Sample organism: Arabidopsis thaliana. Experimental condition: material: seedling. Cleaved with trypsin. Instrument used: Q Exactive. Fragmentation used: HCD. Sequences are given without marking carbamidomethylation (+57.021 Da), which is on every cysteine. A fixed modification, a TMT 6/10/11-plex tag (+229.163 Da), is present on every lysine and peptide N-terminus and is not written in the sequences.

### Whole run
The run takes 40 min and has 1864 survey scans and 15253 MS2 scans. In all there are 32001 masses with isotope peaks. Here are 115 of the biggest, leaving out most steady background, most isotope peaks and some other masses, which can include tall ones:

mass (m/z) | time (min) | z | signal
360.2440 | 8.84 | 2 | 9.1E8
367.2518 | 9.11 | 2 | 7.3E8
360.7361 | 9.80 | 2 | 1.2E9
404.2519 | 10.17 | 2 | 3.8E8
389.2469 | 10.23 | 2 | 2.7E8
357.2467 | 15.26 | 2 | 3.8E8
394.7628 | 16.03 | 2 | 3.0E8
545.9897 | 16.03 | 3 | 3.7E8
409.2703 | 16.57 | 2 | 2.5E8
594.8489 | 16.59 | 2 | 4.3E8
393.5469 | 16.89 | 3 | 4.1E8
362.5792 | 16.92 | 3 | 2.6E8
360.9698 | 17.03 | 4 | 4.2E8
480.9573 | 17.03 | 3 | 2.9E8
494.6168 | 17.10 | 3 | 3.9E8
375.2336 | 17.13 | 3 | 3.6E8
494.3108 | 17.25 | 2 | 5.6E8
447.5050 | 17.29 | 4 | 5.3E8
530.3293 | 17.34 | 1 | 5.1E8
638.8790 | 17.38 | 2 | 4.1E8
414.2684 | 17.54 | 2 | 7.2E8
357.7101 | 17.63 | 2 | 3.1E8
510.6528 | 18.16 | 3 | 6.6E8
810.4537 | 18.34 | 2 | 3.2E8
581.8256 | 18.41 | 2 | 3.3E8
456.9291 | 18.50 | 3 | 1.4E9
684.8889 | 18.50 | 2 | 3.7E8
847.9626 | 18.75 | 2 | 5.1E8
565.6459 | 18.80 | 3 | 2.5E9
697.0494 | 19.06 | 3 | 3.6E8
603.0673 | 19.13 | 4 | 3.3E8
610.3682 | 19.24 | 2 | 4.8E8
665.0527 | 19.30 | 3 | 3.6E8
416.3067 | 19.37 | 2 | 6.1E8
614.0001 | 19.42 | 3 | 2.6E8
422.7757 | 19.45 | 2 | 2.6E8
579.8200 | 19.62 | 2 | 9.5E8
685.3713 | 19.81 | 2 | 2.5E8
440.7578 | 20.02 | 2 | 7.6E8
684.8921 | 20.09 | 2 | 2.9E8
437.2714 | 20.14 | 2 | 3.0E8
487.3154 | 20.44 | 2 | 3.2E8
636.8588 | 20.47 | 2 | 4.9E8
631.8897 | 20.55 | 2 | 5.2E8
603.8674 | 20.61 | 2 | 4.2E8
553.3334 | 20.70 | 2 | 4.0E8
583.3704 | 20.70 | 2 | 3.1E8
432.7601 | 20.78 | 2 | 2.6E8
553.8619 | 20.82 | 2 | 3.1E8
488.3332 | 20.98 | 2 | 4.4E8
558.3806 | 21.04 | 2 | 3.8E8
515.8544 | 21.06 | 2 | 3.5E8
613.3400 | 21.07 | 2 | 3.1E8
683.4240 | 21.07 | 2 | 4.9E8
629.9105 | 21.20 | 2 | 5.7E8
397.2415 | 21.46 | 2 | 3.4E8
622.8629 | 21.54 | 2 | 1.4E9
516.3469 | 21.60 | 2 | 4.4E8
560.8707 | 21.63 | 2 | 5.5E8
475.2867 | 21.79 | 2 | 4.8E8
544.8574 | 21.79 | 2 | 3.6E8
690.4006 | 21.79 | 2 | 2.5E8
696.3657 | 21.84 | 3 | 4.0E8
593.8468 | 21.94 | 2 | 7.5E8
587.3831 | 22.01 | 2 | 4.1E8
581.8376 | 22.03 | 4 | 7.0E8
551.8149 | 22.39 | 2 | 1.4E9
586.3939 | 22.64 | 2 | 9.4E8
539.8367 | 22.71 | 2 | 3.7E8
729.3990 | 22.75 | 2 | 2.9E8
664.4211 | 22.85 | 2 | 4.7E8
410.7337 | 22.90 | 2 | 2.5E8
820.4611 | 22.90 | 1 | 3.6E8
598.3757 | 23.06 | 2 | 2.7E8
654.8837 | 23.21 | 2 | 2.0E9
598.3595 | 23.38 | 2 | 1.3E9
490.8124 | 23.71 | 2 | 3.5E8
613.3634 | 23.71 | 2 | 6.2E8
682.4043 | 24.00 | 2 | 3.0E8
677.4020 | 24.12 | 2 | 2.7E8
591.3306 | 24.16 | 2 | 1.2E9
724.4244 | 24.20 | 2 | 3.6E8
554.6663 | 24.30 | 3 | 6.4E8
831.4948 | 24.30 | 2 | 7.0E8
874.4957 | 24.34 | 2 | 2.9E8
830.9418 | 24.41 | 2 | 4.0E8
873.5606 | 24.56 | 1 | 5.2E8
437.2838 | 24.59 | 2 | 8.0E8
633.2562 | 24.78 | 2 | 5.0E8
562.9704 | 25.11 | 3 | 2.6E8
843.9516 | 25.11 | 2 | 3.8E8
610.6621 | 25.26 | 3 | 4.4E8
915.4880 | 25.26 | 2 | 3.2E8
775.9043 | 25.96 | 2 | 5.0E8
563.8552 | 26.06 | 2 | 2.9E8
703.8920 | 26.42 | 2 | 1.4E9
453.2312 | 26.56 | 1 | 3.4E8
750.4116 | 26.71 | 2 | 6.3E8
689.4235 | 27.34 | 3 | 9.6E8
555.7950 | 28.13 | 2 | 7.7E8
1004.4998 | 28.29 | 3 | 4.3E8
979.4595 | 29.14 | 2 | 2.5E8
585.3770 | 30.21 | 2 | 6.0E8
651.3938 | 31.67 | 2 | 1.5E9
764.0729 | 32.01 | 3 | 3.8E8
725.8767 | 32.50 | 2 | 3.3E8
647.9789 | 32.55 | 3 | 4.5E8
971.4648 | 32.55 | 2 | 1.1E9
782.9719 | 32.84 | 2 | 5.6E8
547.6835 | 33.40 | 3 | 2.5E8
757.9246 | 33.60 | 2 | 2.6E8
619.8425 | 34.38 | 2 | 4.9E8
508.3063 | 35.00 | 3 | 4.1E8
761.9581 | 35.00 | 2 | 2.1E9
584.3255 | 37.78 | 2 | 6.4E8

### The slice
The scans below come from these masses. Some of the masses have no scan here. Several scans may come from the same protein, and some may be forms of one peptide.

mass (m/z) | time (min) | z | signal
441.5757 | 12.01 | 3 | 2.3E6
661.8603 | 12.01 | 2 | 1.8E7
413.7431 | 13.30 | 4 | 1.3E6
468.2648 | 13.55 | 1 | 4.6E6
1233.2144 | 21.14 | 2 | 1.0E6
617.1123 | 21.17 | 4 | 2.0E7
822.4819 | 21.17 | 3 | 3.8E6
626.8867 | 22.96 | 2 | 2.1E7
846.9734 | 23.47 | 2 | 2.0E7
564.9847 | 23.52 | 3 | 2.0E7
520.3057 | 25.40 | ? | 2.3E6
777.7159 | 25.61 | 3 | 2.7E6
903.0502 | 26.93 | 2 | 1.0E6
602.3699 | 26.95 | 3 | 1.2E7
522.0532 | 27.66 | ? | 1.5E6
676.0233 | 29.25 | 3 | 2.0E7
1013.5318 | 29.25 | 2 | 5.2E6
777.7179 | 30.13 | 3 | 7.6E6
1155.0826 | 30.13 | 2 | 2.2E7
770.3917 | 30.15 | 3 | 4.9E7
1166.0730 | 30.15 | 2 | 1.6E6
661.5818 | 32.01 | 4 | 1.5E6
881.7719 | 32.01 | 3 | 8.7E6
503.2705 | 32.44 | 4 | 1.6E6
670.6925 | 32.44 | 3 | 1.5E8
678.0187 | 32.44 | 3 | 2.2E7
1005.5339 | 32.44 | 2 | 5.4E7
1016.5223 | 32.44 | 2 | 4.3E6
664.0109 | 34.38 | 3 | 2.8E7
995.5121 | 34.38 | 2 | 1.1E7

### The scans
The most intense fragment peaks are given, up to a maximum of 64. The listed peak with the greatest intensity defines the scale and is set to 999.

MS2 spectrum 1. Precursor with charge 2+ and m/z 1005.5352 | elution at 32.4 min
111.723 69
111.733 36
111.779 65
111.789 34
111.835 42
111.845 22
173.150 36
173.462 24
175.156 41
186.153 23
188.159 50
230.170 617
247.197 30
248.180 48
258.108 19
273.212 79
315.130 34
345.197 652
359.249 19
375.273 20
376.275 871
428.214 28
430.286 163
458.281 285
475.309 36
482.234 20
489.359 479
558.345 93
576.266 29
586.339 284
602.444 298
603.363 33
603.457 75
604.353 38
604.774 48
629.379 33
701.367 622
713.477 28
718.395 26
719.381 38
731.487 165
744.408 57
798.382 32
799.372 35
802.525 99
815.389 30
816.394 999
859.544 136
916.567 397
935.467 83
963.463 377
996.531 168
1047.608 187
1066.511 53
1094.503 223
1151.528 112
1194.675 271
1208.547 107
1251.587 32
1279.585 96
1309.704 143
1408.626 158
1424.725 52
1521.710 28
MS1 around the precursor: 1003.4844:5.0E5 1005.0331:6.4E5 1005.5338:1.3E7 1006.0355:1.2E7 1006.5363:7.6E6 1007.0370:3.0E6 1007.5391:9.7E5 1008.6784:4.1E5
ID: DLQDDFMGGAEIIK
Conf.: 99%
Could also be: none
Ions assigned: 230.170 [intact tag], 258.108 [internal GAE], 315.130 [internal GGAE], 345.197 [b1], 359.249 [y1-NH3], 376.275 [y1], 430.286 [a2], 458.281 [b2], 489.359 [y2], 558.345 [a3], 586.339 [b3], 602.444 [y3], 701.367 [b4], 713.477 [y4-H2O], 731.487 [y4], 798.382 [b5-H2O], 799.372 [b5-NH3], 802.525 [y5], 816.394 [b5], 859.544 [y6], 916.567 [y7], 935.467 [a6], 963.463 [b6], 996.531 [precursor-H2O++], 1047.608 [y8], 1066.511 [a7], 1094.503 [b7], 1151.528 [b8], 1194.675 [y9], 1208.547 [b9], 1251.587 [a10], 1279.585 [b10], 1309.704 [y10], 1408.626 [b11], 1424.725 [y11], 1521.710 [b12]

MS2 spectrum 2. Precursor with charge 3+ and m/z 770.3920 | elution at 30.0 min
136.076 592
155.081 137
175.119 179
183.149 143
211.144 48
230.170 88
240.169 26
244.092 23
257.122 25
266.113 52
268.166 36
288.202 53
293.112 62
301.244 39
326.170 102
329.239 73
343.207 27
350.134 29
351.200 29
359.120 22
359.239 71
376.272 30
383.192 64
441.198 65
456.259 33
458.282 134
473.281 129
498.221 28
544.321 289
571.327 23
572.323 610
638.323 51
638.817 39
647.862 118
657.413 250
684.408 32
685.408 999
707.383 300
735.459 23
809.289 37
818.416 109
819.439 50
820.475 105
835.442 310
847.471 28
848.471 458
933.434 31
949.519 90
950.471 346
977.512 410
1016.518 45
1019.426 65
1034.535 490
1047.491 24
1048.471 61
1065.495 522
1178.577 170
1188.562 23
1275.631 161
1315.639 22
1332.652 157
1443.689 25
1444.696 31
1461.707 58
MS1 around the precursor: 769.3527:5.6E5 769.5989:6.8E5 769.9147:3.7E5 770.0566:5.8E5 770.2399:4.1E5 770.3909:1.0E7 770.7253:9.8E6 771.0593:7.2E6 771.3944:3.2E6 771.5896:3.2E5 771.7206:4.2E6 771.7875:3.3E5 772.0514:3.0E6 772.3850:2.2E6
ID: VENLYEGPLDDQYANAIR
Conf.: 99%
Could also be: none
Ions assigned: 136.076 [imm. Y], 155.081 [internal GP], 175.119 [y1], 183.149 [internal PL-CO], 211.144 [internal PL], 230.170 [intact tag], 244.092 [internal EN], 257.122 [internal ANA], 268.166 [internal GPL], 288.202 [y2], 293.112 [internal YE], 301.244 [a1], 326.170 [internal PLD], 329.239 [b1], 350.134 [internal YEG], 359.120 [internal DDQ], 359.239 [y3], 383.192 [internal GPLD], 441.198 [internal PLDD], 456.259 [y4-NH3], 458.282 [b2], 473.281 [y4], 544.321 [y5], 572.323 [b3], 638.323 [y11++], 657.413 [a4], 685.408 [b4], 707.383 [y6], 818.416 [y7-NH3], 820.475 [a5], 835.442 [y7], 848.471 [b5], 933.434 [y8-NH3], 949.519 [a6], 950.471 [y8], 977.512 [b6], 1016.518 [b7-H2O], 1034.535 [b7], 1047.491 [y9-H2O], 1048.471 [y9-NH3], 1065.495 [y9], 1178.577 [y10], 1275.631 [y11], 1332.652 [y12], 1443.689 [y13-H2O], 1444.696 [y13-H2O M+1], 1461.707 [y13]

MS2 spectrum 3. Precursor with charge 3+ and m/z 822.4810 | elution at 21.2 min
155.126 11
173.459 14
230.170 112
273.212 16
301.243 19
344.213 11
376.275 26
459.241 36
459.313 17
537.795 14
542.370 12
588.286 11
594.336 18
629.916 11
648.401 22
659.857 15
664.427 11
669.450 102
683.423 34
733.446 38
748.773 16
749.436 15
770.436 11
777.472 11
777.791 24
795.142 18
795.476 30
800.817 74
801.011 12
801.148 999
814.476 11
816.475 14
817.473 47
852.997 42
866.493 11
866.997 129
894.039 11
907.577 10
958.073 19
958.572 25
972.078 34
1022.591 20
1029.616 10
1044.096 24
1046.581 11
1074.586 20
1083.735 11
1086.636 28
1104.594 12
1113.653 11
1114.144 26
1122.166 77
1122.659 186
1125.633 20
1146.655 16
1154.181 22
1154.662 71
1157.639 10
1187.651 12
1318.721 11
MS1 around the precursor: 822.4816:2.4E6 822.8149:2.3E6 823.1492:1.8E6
ID: NDEKELMGKPLM[Oxidation]K
Conf.: 90%
Could also be: none
Ions assigned: 230.170 [intact tag], 344.213 [b1], 376.275 [y1], 459.241 [b2], 459.313 [y2-CH4SO], 537.795 [b5++], 588.286 [b3], 594.336 [b6++], 659.857 [b7++], 669.450 [y4-CH4SO], 733.446 [y4], 801.148 [precursor-CH4SO+++], 816.475 [precursor-H2O+++], 866.997 [b9++], 972.078 [b11++], 1046.581 [a5], 1074.586 [b5], 1083.735 [y6-CH4SO], 1187.651 [b6], 1318.721 [b7]

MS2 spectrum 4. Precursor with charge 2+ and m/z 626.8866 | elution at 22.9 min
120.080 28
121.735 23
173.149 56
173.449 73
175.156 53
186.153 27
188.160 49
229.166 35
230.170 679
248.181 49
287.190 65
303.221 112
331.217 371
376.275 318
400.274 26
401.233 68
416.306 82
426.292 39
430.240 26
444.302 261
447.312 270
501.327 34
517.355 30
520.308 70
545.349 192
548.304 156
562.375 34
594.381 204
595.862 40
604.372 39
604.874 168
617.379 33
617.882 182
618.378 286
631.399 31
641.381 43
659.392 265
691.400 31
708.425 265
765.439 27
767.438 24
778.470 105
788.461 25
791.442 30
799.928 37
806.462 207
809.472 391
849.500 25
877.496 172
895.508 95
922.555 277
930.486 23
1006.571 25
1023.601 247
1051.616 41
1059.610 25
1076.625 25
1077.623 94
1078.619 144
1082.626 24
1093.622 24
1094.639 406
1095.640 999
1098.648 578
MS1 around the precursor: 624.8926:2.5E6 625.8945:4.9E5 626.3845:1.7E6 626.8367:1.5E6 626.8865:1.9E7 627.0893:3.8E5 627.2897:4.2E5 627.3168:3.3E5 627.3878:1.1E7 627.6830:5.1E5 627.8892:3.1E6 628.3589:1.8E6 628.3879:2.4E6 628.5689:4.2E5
ID: TLTNFAK
Conf.: 99%
Could also be: none
Ions assigned: 120.080 [imm. F], 230.170 [intact tag], 303.221 [a1], 331.217 [b1], 376.275 [y1], 416.306 [a2], 426.292 [b2-H2O], 444.302 [b2], 447.312 [y2], 517.355 [a3], 545.349 [b3], 594.381 [y3], 617.882 [precursor-H2O++], 618.378 [precursor-NH3++], 631.399 [a4], 641.381 [b4-H2O], 659.392 [b4], 691.400 [y4-NH3], 708.425 [y4], 778.470 [a5], 806.462 [b5], 809.472 [y5], 849.500 [a6], 877.496 [b6], 922.555 [y6]

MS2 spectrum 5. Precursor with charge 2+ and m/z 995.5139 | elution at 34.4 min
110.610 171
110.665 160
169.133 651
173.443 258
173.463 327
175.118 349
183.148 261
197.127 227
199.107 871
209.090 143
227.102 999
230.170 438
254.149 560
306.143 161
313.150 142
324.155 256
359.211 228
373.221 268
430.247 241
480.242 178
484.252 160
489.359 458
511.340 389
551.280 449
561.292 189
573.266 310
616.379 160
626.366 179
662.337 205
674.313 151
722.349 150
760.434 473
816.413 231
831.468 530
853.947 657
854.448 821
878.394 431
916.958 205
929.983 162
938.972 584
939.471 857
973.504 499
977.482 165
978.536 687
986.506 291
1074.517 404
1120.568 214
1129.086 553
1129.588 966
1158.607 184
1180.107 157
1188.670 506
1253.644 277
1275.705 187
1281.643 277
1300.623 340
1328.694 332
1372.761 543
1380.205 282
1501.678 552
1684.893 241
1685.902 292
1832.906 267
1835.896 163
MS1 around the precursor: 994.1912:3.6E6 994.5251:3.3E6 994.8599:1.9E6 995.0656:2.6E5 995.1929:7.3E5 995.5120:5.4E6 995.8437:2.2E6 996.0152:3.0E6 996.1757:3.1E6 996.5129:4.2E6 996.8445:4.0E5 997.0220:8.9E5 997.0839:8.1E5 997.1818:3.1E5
ID: EAMTPLSEFEDKL and a sodium ion in place of a proton (+21.982 Da), position not fixed by the fragments
Conf.: 45%
Could also be: none
Ions assigned: 230.170 [intact tag], 359.211 [b1], 430.247 [b2], 489.359 [y2], 561.292 [b3], 662.337 [b4], 816.413 [y12++], 929.983 [b12++], 986.506 [precursor-H2O++], 1328.694 [y9], 1501.678 [b11]

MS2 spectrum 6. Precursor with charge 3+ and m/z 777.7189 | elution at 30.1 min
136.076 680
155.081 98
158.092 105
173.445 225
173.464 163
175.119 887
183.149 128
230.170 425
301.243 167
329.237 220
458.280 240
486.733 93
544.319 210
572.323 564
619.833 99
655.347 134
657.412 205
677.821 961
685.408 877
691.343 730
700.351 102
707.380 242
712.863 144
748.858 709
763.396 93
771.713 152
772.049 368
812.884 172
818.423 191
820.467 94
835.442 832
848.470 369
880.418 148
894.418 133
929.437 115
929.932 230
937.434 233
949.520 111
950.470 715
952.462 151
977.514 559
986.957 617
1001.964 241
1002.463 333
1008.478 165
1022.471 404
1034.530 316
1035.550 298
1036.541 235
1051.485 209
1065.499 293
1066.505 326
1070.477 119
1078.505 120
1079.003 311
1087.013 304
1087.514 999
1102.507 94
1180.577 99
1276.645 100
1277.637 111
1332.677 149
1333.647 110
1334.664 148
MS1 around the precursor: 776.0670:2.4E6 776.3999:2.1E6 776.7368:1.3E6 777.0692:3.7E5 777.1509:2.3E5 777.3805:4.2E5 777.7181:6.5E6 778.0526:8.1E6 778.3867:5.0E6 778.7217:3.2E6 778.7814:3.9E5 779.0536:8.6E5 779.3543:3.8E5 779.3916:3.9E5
ID: no peptide assigned

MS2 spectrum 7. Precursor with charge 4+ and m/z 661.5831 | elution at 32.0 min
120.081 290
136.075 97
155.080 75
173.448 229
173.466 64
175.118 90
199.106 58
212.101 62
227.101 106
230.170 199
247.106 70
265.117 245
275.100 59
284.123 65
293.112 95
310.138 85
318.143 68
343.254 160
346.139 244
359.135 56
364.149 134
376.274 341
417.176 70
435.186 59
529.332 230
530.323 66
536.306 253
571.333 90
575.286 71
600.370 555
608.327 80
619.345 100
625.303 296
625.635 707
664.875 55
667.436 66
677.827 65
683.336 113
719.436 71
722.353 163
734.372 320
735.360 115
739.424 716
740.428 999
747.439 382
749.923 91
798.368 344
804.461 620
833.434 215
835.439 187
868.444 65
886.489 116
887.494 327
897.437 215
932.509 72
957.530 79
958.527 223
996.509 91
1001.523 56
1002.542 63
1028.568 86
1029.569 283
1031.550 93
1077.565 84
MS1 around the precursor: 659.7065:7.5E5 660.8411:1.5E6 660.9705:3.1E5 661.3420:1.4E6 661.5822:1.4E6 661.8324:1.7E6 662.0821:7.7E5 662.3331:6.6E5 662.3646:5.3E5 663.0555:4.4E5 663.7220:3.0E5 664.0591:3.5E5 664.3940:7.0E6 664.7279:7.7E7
ID: IWAFGPETTGPNM[Oxidation]VVDM[Oxidation]CK
Conf.: 99%
Could also be: none
Ions assigned: 120.081 [imm. F], 230.170 [intact tag], 284.123 [internal GPE], 343.254 [b1], 359.135 [internal PNM[Oxidation]], 376.274 [y1], 529.332 [b2], 536.306 [y2], 600.370 [b3], 619.345 [y3-CH4SO], 677.827 [y9++], 683.336 [y3], 734.372 [y4-CH4SO], 747.439 [b4], 798.368 [y4], 804.461 [b5], 833.434 [y5-CH4SO], 897.437 [y5], 932.509 [y6-CH4SO], 996.509 [y6]

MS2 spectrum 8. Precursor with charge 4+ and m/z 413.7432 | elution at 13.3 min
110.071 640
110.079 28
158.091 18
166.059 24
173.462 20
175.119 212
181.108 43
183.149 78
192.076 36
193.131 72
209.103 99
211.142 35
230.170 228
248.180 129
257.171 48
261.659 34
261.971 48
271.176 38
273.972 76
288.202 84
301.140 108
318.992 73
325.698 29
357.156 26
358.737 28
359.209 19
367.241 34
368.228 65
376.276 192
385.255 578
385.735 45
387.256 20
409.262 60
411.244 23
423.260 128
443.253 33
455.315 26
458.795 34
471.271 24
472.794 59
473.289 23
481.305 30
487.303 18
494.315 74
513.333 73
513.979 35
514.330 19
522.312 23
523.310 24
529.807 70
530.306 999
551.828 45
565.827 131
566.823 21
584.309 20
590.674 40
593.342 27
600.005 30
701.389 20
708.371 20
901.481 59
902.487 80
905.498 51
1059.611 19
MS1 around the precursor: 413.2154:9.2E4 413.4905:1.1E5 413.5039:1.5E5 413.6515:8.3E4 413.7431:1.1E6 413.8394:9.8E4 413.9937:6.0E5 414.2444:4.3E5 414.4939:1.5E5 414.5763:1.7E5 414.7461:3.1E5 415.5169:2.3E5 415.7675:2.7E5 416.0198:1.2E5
ID: EKEVDAHPIR
Conf.: 70%
Could also be: EKEVDAHPLR (30%)
Ions assigned (first sequence): 110.071 [imm. H], 158.091 [y1-NH3], 175.119 [y1], 181.108 [internal AH-CO], 183.149 [internal PI-CO], 193.131 [y3++], 209.103 [internal AH], 211.142 [internal PI], 230.170 [intact tag], 261.659 [y4++], 271.176 [y2-NH3], 288.202 [y2], 358.737 [b2++], 359.209 [b1], 367.241 [y3-H2O], 368.228 [y3-NH3], 385.255 [y3], 423.260 [b3++], 472.794 [b4++], 487.303 [internal KE], 522.312 [y4], 530.306 [b5++], 565.827 [b6++], 593.342 [y5], 708.371 [y6], 1059.611 [b5]

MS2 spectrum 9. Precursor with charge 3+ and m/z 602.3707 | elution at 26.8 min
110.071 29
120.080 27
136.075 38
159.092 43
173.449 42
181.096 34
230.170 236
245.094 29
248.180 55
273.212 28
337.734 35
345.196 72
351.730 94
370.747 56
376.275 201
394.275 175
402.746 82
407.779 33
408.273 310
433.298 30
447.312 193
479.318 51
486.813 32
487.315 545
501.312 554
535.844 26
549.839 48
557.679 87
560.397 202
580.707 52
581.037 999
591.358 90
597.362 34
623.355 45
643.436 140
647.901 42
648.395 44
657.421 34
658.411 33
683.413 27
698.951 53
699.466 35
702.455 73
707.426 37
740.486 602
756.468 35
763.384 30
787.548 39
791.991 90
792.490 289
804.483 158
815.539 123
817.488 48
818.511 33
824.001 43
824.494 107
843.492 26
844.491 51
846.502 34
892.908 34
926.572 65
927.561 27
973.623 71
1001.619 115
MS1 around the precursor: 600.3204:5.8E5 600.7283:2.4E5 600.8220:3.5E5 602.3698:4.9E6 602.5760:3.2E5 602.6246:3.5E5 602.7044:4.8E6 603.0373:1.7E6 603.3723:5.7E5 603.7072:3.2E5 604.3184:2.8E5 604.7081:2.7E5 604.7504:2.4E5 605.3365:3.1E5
ID: DKLWPM[Oxidation]LAK
Conf.: 99%
Could also be: none
Ions assigned: 159.092 [imm. W], 230.170 [intact tag], 345.196 [b1], 351.730 [b2++], 370.747 [y5-CH4SO++], 376.275 [y1], 402.746 [y5++], 408.273 [b3++], 447.312 [y2], 501.312 [b4++], 549.839 [b5++], 560.397 [y3], 581.037 [precursor-CH4SO+++], 623.355 [b6++], 643.436 [y4-CH4SO], 702.455 [b2], 707.426 [y4], 740.486 [y5-CH4SO], 787.548 [a3], 804.483 [y5], 815.539 [b3], 973.623 [a4], 1001.619 [b4]

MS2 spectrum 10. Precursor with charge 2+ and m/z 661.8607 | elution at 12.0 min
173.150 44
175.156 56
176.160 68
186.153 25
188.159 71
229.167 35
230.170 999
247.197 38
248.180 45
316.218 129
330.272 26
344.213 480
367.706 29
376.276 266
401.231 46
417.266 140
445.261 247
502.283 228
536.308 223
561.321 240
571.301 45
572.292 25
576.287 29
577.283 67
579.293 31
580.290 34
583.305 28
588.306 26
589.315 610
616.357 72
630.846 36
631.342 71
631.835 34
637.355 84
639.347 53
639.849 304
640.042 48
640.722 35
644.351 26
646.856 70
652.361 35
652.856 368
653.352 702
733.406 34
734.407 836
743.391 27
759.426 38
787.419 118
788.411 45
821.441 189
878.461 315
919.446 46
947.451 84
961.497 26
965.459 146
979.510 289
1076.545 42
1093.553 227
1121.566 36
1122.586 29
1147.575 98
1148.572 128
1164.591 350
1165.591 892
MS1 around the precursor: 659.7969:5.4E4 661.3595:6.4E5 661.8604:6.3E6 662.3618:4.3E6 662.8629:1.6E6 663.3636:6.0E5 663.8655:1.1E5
ID: NTGSPTCK
Conf.: 99%
Could also be: none
Ions assigned: 230.170 [intact tag], 316.218 [a1], 344.213 [b1], 367.706 [y4++], 376.276 [y1], 417.266 [a2], 445.261 [b2], 502.283 [b3], 536.308 [y2], 561.321 [a4], 571.301 [b4-H2O], 572.292 [b4-NH3], 589.315 [b4], 637.355 [y3], 652.856 [precursor-H2O++], 653.352 [precursor-NH3++], 734.407 [y4], 759.426 [a6], 787.419 [b6], 821.441 [y5], 878.461 [y6], 919.446 [a7], 947.451 [b7], 961.497 [y7-H2O], 979.510 [y7]

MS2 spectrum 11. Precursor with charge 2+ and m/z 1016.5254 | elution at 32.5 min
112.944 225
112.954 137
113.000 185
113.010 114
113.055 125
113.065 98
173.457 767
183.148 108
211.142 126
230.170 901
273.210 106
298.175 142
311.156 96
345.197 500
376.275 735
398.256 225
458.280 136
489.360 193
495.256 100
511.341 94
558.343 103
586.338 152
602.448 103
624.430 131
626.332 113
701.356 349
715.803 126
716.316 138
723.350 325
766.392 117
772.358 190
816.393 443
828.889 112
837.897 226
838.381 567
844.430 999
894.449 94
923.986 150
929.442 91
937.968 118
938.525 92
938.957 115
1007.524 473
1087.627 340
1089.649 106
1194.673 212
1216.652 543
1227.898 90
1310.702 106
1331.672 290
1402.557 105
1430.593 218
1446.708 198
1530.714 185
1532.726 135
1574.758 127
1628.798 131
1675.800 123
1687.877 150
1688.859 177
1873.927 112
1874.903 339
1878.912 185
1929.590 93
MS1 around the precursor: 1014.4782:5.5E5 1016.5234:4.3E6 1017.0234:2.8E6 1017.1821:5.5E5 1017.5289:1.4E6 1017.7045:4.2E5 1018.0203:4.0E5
Compared with scan 1, the neutral mass is about 21.98 Da heavier. Recurring here: scan 1's b1, b2, b3, b4, y1, y2, y3 and y9. Shifted by that mass: scan 1's b5 to 838.381, b11 to 1430.593, y10 to 1331.672, y11 to 1446.708.
ID: DLQDDFMGGAEIIK with a sodium ion in place of a proton (+21.982 Da); the site is not settled
Conf.: 90%
Could also be: none
Ions assigned: 230.170 [intact tag], 345.197 [b1], 376.275 [y1], 458.280 [b2], 489.360 [y2], 558.343 [a3], 586.338 [b3], 602.448 [y3], 701.356 [b4], 838.381 [b5], 844.430 [y13++], 1007.524 [precursor-H2O++], 1194.673 [y9], 1331.672 [y10], 1430.593 [b11], 1446.708 [y11], 1574.758 [y12]

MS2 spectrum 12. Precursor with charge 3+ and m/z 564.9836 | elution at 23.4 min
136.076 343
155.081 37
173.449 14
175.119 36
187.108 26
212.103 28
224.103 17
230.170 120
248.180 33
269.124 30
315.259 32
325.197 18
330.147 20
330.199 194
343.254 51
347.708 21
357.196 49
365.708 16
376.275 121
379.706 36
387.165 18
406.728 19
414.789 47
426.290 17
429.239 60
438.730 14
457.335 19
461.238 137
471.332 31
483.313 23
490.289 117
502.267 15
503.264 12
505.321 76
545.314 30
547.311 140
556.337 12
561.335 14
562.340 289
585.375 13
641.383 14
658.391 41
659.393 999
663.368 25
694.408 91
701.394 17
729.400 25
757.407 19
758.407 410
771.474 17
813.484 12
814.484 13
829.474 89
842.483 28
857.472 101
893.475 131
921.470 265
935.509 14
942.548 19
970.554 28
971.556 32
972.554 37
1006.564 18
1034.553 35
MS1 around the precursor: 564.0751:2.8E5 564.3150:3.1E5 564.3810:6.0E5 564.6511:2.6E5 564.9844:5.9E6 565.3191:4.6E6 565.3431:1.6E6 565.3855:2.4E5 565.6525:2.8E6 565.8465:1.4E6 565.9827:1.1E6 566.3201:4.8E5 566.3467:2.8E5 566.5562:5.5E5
ID: IM[Oxidation]GPNYIPGEK
Conf.: 99%
Could also be: none
Ions assigned: 136.076 [imm. Y], 155.081 [internal GP], 212.103 [internal PN], 230.170 [intact tag], 269.124 [internal GPN], 315.259 [a1], 330.199 [y4++], 343.254 [b1], 376.275 [y1], 426.290 [b2-CH4SO], 483.313 [b3-CH4SO], 490.289 [b2], 505.321 [y2], 545.314 [y3-NH3], 547.311 [b3], 562.340 [y3], 641.383 [y4-H2O], 659.393 [y4], 694.408 [b5-CH4SO], 758.407 [b5], 857.472 [b6-CH4SO], 893.475 [a6], 921.470 [b6], 970.554 [b7-CH4SO], 971.556 [b7-CH4SO M+1], 972.554 [b7-CH4SO M+2], 1006.564 [a7], 1034.553 [b7]

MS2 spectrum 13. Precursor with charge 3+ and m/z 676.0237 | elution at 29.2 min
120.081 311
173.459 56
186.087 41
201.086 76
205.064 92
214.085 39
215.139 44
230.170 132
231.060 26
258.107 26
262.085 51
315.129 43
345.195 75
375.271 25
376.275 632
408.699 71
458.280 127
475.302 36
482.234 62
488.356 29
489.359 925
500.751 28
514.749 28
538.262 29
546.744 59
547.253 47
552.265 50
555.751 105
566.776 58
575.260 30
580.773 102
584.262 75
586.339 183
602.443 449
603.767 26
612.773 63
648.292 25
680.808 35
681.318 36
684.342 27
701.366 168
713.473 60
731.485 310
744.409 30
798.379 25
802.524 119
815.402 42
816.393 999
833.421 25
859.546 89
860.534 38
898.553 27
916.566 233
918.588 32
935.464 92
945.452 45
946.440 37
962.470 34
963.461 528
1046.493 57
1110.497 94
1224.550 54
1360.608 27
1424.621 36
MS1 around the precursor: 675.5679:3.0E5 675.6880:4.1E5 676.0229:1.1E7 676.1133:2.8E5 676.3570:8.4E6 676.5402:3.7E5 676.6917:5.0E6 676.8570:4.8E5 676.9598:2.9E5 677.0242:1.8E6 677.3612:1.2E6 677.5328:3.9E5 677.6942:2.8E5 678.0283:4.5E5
Against scan 1, the neutral mass is about 15.99 Da heavier. The peaks in common include scan 1's b6, y1, y2, y3, y4, y5, y6 and y7. Moved by the same mass: scan 1's b7 to 1110.497, b9 to 1224.550, b11 to 1424.621.
ID: DLQDDFM[Oxidation]GGAEIIK
Conf.: 99%
Could also be: none
Ions assigned: 120.081 [imm. F], 186.087 [internal GGA], 201.086 [internal AE], 205.064 [internal M[Oxidation]G], 230.170 [intact tag], 231.060 [internal DD], 258.107 [internal GAE], 262.085 [internal M[Oxidation]GG], 315.129 [internal GGAE], 345.195 [b1], 376.275 [y1], 458.280 [b2], 489.359 [y2], 586.339 [b3], 602.443 [y3], 684.342 [b4-NH3], 701.366 [b4], 713.473 [y4-H2O], 731.485 [y4], 798.379 [b5-H2O], 802.524 [y5], 816.393 [b5], 859.546 [y6], 898.553 [y7-H2O], 916.566 [y7], 935.464 [a6], 945.452 [b6-H2O], 946.440 [b6-NH3], 963.461 [b6], 1046.493 [b7-CH4SO], 1110.497 [b7], 1224.550 [b9], 1424.621 [b11]

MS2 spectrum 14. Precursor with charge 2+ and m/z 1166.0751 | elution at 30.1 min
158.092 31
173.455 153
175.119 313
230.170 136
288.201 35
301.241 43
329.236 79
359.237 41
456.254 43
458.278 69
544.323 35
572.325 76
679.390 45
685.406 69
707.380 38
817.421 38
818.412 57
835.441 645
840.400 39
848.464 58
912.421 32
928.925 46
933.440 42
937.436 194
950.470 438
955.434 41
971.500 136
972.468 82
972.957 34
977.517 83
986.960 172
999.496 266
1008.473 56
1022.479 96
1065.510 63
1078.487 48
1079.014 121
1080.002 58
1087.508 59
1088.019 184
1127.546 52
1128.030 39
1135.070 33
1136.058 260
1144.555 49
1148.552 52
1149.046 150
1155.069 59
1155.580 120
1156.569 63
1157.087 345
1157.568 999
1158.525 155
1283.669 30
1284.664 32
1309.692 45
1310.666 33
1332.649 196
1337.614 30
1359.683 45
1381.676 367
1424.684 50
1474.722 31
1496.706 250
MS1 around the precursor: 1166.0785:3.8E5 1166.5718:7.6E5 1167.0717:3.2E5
Relative to scan 2, the neutral mass is about 21.98 Da heavier. The peaks in common include scan 2's y2, y3, y5, y6, y7, y8, y9 and y12. Shifted by that mass: that scan's b6 to 999.496.
ID: VENLYEGPLDDQYANAIR and a sodium ion in place of a proton (+21.982 Da), position not fixed by the fragments
Conf.: 90%
Could also be: none
Ions assigned: 158.092 [y1-NH3], 175.119 [y1], 230.170 [intact tag], 288.201 [y2], 301.241 [a1], 329.236 [b1], 359.237 [y3], 456.254 [y4-NH3], 458.278 [b2], 544.323 [y5], 572.325 [b3], 685.406 [b4], 707.380 [y6], 818.412 [y7-NH3], 835.441 [y7], 848.464 [b5], 928.925 [y16-NH3++], 933.440 [y8-NH3], 937.436 [y16++], 950.470 [y8], 971.500 [a6], 999.496 [b6], 1065.510 [y9], 1157.087 [precursor-H2O++], 1157.568 [precursor-NH3++], 1332.649 [y12], 1381.676 [b10], 1496.706 [b11]

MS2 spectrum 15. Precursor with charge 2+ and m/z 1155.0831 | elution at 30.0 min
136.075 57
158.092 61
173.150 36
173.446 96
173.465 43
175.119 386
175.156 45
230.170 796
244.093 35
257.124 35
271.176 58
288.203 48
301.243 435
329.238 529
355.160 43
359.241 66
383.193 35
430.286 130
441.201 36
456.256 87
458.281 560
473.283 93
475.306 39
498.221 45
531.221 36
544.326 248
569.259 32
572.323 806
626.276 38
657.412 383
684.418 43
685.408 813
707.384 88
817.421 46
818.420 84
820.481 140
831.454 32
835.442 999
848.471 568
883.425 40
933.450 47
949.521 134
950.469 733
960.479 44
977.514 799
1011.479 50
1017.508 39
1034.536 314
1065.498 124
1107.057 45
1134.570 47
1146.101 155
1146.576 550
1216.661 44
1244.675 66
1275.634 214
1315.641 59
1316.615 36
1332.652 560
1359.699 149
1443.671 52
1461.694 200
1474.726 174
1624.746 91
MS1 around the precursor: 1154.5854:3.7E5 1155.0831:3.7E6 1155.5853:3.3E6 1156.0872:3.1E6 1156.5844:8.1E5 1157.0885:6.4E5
Same neutral mass as scan 2, at another charge and at about the same time. The peaks in common include scan 2's y5, y6, y7, y8, y9, y11, y12 and y13.
ID: VENLYEGPLDDQYANAIR
Conf.: 99%
Could also be: none
Ions assigned: 136.075 [imm. Y], 158.092 [y1-NH3], 175.119 [y1], 230.170 [intact tag], 244.093 [internal EN], 257.124 [internal ANA], 271.176 [y2-NH3], 288.203 [y2], 301.243 [a1], 329.238 [b1], 359.241 [y3], 383.193 [internal GPLD], 430.286 [a2], 441.201 [internal PLDD], 456.256 [y4-NH3], 458.281 [b2], 473.283 [y4], 544.326 [y5], 569.259 [internal PLDDQ], 572.323 [b3], 657.412 [a4], 685.408 [b4], 707.384 [y6], 818.420 [y7-NH3], 820.481 [a5], 835.442 [y7], 848.471 [b5], 933.450 [y8-NH3], 949.521 [a6], 950.469 [y8], 960.479 [b6-NH3], 977.514 [b6], 1017.508 [b7-NH3], 1034.536 [b7], 1065.498 [y9], 1146.576 [precursor-NH3++], 1244.675 [b9], 1275.634 [y11], 1332.652 [y12], 1359.699 [b10], 1461.694 [y13], 1474.726 [b11], 1624.746 [y14]

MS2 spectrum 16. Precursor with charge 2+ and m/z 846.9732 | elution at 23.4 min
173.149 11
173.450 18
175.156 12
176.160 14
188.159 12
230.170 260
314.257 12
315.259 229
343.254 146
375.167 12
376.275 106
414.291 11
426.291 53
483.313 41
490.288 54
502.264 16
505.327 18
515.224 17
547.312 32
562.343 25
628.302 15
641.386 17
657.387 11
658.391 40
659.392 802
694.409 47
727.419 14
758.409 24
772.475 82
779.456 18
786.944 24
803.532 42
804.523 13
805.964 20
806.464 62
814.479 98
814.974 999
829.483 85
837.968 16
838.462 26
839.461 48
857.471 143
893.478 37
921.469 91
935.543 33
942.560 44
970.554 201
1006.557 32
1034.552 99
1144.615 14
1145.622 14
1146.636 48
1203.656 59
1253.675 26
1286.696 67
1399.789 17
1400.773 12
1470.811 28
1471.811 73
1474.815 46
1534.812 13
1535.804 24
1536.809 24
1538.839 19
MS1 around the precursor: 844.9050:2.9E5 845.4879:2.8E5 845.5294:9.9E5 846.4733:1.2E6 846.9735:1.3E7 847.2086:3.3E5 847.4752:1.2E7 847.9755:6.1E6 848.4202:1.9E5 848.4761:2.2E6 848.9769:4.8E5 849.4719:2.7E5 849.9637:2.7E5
Same neutral mass as scan 12, in a different charge state and at about the same time. Shared peaks include that scan's b2, b3, b5, b6, b7, y1, y3 and y4.
ID: IM[Oxidation]GPNYIPGEK
Conf.: 99%
Could also be: none
Ions assigned: 230.170 [intact tag], 315.259 [a1], 343.254 [b1], 375.167 [internal PNY], 376.275 [y1], 426.291 [b2-CH4SO], 483.313 [b3-CH4SO], 490.288 [b2], 547.312 [b3], 562.343 [y3], 641.386 [y4-H2O], 659.392 [y4], 694.409 [b5-CH4SO], 758.409 [b5], 772.475 [y5], 814.974 [precursor-CH4SO++], 837.968 [precursor-H2O++], 838.462 [precursor-NH3++], 857.471 [b6-CH4SO], 893.478 [a6], 921.469 [b6], 935.543 [y6], 970.554 [b7-CH4SO], 1006.557 [a7], 1034.552 [b7], 1146.636 [y8], 1203.656 [y9], 1253.675 [b10-CH4SO], 1286.696 [y10-CH4SO]

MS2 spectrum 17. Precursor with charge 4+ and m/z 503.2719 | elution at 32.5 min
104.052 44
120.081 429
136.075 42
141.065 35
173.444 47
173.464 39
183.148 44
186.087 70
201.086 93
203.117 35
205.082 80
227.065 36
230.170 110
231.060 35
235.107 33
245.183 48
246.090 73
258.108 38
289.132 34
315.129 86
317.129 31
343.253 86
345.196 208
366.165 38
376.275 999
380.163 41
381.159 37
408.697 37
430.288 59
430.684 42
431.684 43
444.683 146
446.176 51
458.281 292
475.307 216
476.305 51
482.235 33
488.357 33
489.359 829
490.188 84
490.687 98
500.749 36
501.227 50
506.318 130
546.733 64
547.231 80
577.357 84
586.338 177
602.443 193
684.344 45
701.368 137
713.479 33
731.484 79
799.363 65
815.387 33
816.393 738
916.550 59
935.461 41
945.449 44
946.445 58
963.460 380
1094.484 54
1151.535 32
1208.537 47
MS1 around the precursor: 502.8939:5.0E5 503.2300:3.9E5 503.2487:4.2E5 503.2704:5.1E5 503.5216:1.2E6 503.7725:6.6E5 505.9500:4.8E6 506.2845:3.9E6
The same neutral mass as scan 1, in a different charge state and at about the same time. Recurring here: that scan's b4, b5, b6, b9, y1, y2, y3 and y4.
ID: DLQDDFMGGAEIIK
Conf.: 99%
Could also be: none
Ions assigned: 104.052 [imm. M], 120.081 [imm. F], 186.087 [internal GGA], 201.086 [internal AE], 230.170 [intact tag], 231.060 [internal DD], 245.183 [y2++], 246.090 [internal MGG], 258.108 [internal GAE], 315.129 [internal GGAE], 317.129 [internal MGGA], 345.196 [b1], 376.275 [y1], 430.288 [a2], 458.281 [b2], 489.359 [y2], 586.338 [b3], 602.443 [y3], 684.344 [b4-NH3], 701.368 [b4], 713.479 [y4-H2O], 731.484 [y4], 799.363 [b5-NH3], 816.393 [b5], 935.461 [a6], 945.449 [b6-H2O], 963.460 [b6], 1208.537 [b9]

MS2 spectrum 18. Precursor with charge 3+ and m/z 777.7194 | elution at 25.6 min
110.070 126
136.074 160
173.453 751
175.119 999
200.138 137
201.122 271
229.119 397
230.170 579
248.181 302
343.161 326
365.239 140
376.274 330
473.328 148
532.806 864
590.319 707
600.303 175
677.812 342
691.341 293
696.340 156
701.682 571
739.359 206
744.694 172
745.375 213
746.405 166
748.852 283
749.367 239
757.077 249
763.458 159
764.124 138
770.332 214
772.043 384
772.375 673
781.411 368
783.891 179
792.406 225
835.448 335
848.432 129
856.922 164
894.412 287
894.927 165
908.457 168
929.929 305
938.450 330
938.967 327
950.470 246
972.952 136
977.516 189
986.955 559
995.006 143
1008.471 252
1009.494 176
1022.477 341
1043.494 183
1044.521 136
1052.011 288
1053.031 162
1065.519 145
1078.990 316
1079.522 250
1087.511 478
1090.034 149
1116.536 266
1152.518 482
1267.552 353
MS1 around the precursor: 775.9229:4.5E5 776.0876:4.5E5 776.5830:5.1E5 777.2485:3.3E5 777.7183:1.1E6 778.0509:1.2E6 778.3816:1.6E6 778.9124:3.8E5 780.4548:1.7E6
ID: no reliable match

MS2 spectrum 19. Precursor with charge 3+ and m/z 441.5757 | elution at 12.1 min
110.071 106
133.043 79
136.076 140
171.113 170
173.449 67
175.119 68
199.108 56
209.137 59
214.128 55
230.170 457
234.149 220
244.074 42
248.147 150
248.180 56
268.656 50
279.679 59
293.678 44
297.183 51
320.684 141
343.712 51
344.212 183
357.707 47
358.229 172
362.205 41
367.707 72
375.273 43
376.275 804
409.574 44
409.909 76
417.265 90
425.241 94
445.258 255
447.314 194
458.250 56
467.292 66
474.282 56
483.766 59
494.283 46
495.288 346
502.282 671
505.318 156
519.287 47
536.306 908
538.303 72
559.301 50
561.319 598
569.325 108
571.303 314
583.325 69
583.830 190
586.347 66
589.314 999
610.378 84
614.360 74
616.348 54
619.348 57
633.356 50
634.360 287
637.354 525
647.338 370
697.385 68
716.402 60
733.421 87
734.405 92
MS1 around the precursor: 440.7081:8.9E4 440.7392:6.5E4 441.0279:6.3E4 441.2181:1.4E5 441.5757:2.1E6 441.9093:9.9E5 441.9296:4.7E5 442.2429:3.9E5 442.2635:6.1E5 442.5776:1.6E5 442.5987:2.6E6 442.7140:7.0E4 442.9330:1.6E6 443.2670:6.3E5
The same neutral mass as scan 10, in a different charge state and at about the same time. Shared peaks include that scan's b2, b3, b4, y1, y2, y3, y4 and y4++.
ID: NTGSPTCK
Conf.: 99%
Could also be: none
Ions assigned: 133.043 [imm. C(cam)], 171.113 [internal PT-CO], 199.108 [internal PT], 230.170 [intact tag], 268.656 [y2++], 344.212 [b1], 367.707 [y4++], 376.275 [y1], 417.265 [a2], 445.258 [b2], 474.282 [a3], 502.282 [b3], 536.306 [y2], 561.319 [a4], 571.303 [b4-H2O], 589.314 [b4], 619.348 [y3-H2O], 637.354 [y3], 734.405 [y4]

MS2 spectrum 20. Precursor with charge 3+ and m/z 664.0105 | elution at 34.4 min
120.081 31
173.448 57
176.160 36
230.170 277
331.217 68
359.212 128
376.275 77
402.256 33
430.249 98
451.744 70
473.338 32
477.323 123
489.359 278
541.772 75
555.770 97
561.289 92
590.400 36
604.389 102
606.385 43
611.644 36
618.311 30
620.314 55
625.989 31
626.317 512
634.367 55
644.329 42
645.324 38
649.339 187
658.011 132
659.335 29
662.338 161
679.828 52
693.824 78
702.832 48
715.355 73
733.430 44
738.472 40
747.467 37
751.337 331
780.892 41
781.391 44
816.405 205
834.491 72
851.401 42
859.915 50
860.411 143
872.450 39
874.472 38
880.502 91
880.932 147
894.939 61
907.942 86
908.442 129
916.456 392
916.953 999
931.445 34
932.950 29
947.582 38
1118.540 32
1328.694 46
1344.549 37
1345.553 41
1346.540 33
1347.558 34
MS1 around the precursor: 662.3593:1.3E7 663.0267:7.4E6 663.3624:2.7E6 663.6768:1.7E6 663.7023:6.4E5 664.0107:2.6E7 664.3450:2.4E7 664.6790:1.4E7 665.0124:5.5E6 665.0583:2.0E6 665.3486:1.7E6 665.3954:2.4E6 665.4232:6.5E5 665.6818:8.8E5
ID: EAMTPLSEFEDKL plus a sodium ion in place of a proton (+21.982 Da), site not determined
Conf.: 90%
Could also be: none
Ions assigned: 120.081 [imm. F], 230.170 [intact tag], 331.217 [a1], 359.212 [b1], 402.256 [a2], 430.249 [b2], 489.359 [y2], 561.289 [b3], 604.389 [y3], 644.329 [b4-H2O], 658.011 [precursor-H2O+++], 662.338 [b4], 733.430 [y4], 780.892 [y11++], 781.391 [y11++ M+1], 816.405 [y12++], 880.502 [y5], 1118.540 [y7], 1328.694 [y9]

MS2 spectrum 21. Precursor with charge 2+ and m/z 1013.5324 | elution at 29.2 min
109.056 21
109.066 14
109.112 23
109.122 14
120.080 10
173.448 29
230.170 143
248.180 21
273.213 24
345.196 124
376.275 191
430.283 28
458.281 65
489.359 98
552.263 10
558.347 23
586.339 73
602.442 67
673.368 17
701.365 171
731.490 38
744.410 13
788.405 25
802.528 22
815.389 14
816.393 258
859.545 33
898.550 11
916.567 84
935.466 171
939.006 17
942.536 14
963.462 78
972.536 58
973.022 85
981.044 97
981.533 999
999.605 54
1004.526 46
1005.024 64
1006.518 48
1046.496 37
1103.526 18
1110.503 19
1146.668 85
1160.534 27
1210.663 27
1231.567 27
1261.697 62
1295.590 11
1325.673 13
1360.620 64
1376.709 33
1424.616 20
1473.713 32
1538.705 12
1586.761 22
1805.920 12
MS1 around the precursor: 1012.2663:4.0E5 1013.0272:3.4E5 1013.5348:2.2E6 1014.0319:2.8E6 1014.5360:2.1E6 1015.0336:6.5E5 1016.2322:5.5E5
Same neutral mass as scan 13, at another charge and at about the same time. Shared peaks include scan 13's b11, y1, y2, y3, y4, y5, y6 and y7.
ID: DLQDDFM[Oxidation]GGAEIIK
Conf.: 99%
Could also be: none
Ions assigned: 120.080 [imm. F], 230.170 [intact tag], 345.196 [b1], 376.275 [y1], 430.283 [a2], 458.281 [b2], 489.359 [y2], 558.347 [a3], 586.339 [b3], 602.442 [y3], 673.368 [a4], 701.365 [b4], 731.490 [y4], 802.528 [y5], 816.393 [b5], 859.545 [y6], 898.550 [y7-H2O], 916.567 [y7], 935.466 [a6], 963.462 [b6], 981.533 [precursor-CH4SO++], 999.605 [y8-CH4SO], 1004.526 [precursor-H2O++], 1005.024 [precursor-NH3++], 1046.496 [b7-CH4SO], 1103.526 [b8-CH4SO], 1110.503 [b7], 1146.668 [y9-CH4SO], 1160.534 [b9-CH4SO], 1210.663 [y9], 1261.697 [y10-CH4SO], 1360.620 [b11-CH4SO], 1424.616 [b11], 1473.713 [b12-CH4SO]

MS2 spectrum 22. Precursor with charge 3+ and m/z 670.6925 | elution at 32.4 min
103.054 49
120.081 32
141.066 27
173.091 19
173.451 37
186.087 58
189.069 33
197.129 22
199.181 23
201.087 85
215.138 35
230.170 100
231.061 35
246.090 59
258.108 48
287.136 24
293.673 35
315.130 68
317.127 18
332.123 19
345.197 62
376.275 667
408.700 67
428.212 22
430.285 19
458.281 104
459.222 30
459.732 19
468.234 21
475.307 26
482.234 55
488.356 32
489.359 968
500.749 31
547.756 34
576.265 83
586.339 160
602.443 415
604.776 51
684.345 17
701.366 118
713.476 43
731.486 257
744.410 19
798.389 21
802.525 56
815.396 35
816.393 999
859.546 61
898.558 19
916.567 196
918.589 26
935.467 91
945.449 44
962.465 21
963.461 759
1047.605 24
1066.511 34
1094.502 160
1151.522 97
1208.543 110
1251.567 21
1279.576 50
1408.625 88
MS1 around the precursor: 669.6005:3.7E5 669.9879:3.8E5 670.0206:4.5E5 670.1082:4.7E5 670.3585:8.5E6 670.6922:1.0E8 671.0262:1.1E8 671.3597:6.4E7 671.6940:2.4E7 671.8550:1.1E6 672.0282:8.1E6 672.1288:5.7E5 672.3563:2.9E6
Same neutral mass as scan 1, in a different charge state and at about the same time. Shared peaks include scan 1's y1, y2, y3, y4, y5, y6, y7 and y8.
ID: DLQDDFMGGAEIIK
Conf.: 99%
Could also be: none
Ions assigned: 120.081 [imm. F], 173.091 [internal AE-CO], 186.087 [internal GGA], 189.069 [internal MG], 201.087 [internal AE], 230.170 [intact tag], 231.061 [internal DD], 246.090 [internal MGG], 258.108 [internal GAE], 315.130 [internal GGAE], 317.127 [internal MGGA], 345.197 [b1], 376.275 [y1], 430.285 [a2], 458.281 [b2], 489.359 [y2], 586.339 [b3], 602.443 [y3], 684.345 [b4-NH3], 701.366 [b4], 713.476 [y4-H2O], 731.486 [y4], 798.389 [b5-H2O], 802.525 [y5], 816.393 [b5], 859.546 [y6], 898.558 [y7-H2O], 916.567 [y7], 935.467 [a6], 945.449 [b6-H2O], 963.461 [b6], 1047.605 [y8], 1066.511 [a7], 1094.502 [b7], 1151.522 [b8], 1208.543 [b9], 1279.576 [b10], 1408.625 [b11]

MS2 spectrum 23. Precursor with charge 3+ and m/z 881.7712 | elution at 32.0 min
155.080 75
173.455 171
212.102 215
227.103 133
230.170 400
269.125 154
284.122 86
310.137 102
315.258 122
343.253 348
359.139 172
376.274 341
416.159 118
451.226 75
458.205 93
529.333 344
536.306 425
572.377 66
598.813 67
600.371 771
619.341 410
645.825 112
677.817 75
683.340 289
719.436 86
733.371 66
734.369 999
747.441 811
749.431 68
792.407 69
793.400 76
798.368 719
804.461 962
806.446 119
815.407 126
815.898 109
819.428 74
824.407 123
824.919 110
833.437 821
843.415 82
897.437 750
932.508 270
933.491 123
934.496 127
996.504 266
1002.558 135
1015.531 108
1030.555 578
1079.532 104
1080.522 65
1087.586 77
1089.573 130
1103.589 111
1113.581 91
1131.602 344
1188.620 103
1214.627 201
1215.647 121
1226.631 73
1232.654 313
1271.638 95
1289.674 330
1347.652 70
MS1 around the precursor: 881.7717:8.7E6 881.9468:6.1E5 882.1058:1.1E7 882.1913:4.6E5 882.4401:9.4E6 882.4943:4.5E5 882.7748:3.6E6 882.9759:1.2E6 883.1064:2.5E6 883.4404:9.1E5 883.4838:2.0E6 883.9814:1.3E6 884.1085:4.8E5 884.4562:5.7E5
Same neutral mass as scan 7, in a different charge state and at about the same time. Recurring here: that scan's b5, y1, y2, y3, y4, y5, y6 and y9++.
ID: IWAFGPETTGPNM[Oxidation]VVDM[Oxidation]CK
Conf.: 99%
Could also be: none
Ions assigned: 155.080 [internal GP], 212.102 [internal PN], 227.103 [internal PE], 230.170 [intact tag], 269.125 [internal GPN], 284.122 [internal GPE], 315.258 [a1], 343.253 [b1], 359.139 [internal PNM[Oxidation]], 376.274 [y1], 416.159 [internal GPNM[Oxidation]], 458.205 [internal PNM[Oxidation]V], 529.333 [b2], 536.306 [y2], 572.377 [a3], 600.371 [b3], 619.341 [y3-CH4SO], 645.825 [y9-CH4SO++], 677.817 [y9++], 683.340 [y3], 734.369 [y4-CH4SO], 747.441 [b4], 798.368 [y4], 804.461 [b5], 833.437 [y5-CH4SO], 897.437 [y5], 932.508 [y6-CH4SO], 996.504 [y6], 1002.558 [a7], 1030.555 [b7], 1131.602 [b8], 1232.654 [b9], 1289.674 [b10], 1347.652 [y10-CH4SO]

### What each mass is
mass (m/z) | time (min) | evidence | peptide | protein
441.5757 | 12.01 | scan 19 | NTGSPTCK | LOS1
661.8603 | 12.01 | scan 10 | NTGSPTCK | LOS1
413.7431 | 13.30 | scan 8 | EKEVDAHPIR (I or L uncertain) | LOS1
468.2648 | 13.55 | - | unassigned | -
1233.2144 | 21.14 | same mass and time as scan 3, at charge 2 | NDEKELMGKPLM[Oxidation]K | LOS1
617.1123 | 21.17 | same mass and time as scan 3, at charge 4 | NDEKELMGKPLM[Oxidation]K | LOS1
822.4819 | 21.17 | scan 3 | NDEKELMGKPLM[Oxidation]K | LOS1
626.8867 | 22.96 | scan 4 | TLTNFAK | LOS1
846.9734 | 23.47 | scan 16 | IM[Oxidation]GPNYIPGEK | LOS1
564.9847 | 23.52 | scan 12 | IM[Oxidation]GPNYIPGEK | LOS1
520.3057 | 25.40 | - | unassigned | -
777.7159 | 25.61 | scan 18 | unassigned | -
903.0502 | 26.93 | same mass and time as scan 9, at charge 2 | DKLWPM[Oxidation]LAK | LOS1
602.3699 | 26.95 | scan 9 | DKLWPM[Oxidation]LAK | LOS1
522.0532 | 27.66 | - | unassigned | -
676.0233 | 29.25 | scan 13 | DLQDDFM[Oxidation]GGAEIIK | LOS1
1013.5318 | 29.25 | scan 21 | DLQDDFM[Oxidation]GGAEIIK | LOS1
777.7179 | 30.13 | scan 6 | unassigned | -
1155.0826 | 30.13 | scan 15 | VENLYEGPLDDQYANAIR | LOS1
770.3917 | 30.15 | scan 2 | VENLYEGPLDDQYANAIR | LOS1
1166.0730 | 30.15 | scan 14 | VENLYEGPLDDQYANAIR and a sodium ion in place of a proton (+21.982 Da), position not fixed by the fragments | LOS1
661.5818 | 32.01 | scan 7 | IWAFGPETTGPNM[Oxidation]VVDM[Oxidation]CK | LOS1
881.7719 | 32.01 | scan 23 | IWAFGPETTGPNM[Oxidation]VVDM[Oxidation]CK | LOS1
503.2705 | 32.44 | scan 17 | DLQDDFMGGAEIIK | LOS1
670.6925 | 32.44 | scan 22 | DLQDDFMGGAEIIK | LOS1
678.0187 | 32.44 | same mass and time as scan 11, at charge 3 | DLQDDFMGGAEIIK with a sodium ion in place of a proton (+21.982 Da); the site is not settled | LOS1
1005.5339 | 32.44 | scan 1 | DLQDDFMGGAEIIK | LOS1
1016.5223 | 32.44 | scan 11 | DLQDDFMGGAEIIK with a sodium ion in place of a proton (+21.982 Da); the site is not settled | LOS1
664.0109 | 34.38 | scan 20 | EAMTPLSEFEDKL, carrying a sodium ion in place of a proton (+21.982 Da) at an undetermined site | LOS1
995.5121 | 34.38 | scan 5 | EAMTPLSEFEDKL with a sodium ion in place of a proton (+21.982 Da) (unlocalised) (only a guess) | LOS1, if the peptide is right

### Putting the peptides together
- Scans 1, 2, 3, 4, 7, 8, 9, 10, 11, 12, 13, 14, 15, 16, 17, 19, 20, 21, 22 and 23: 10 peptides of Elongation factor 2 (LOS1, Q9ASR1). These scans cover residues 221-227, 261-268, 292-300, 307-319, 351-368, 411-421, 470-479, 544-557, 634-652 and 831-843 of its 843 residues. Scan 5 may belong here too.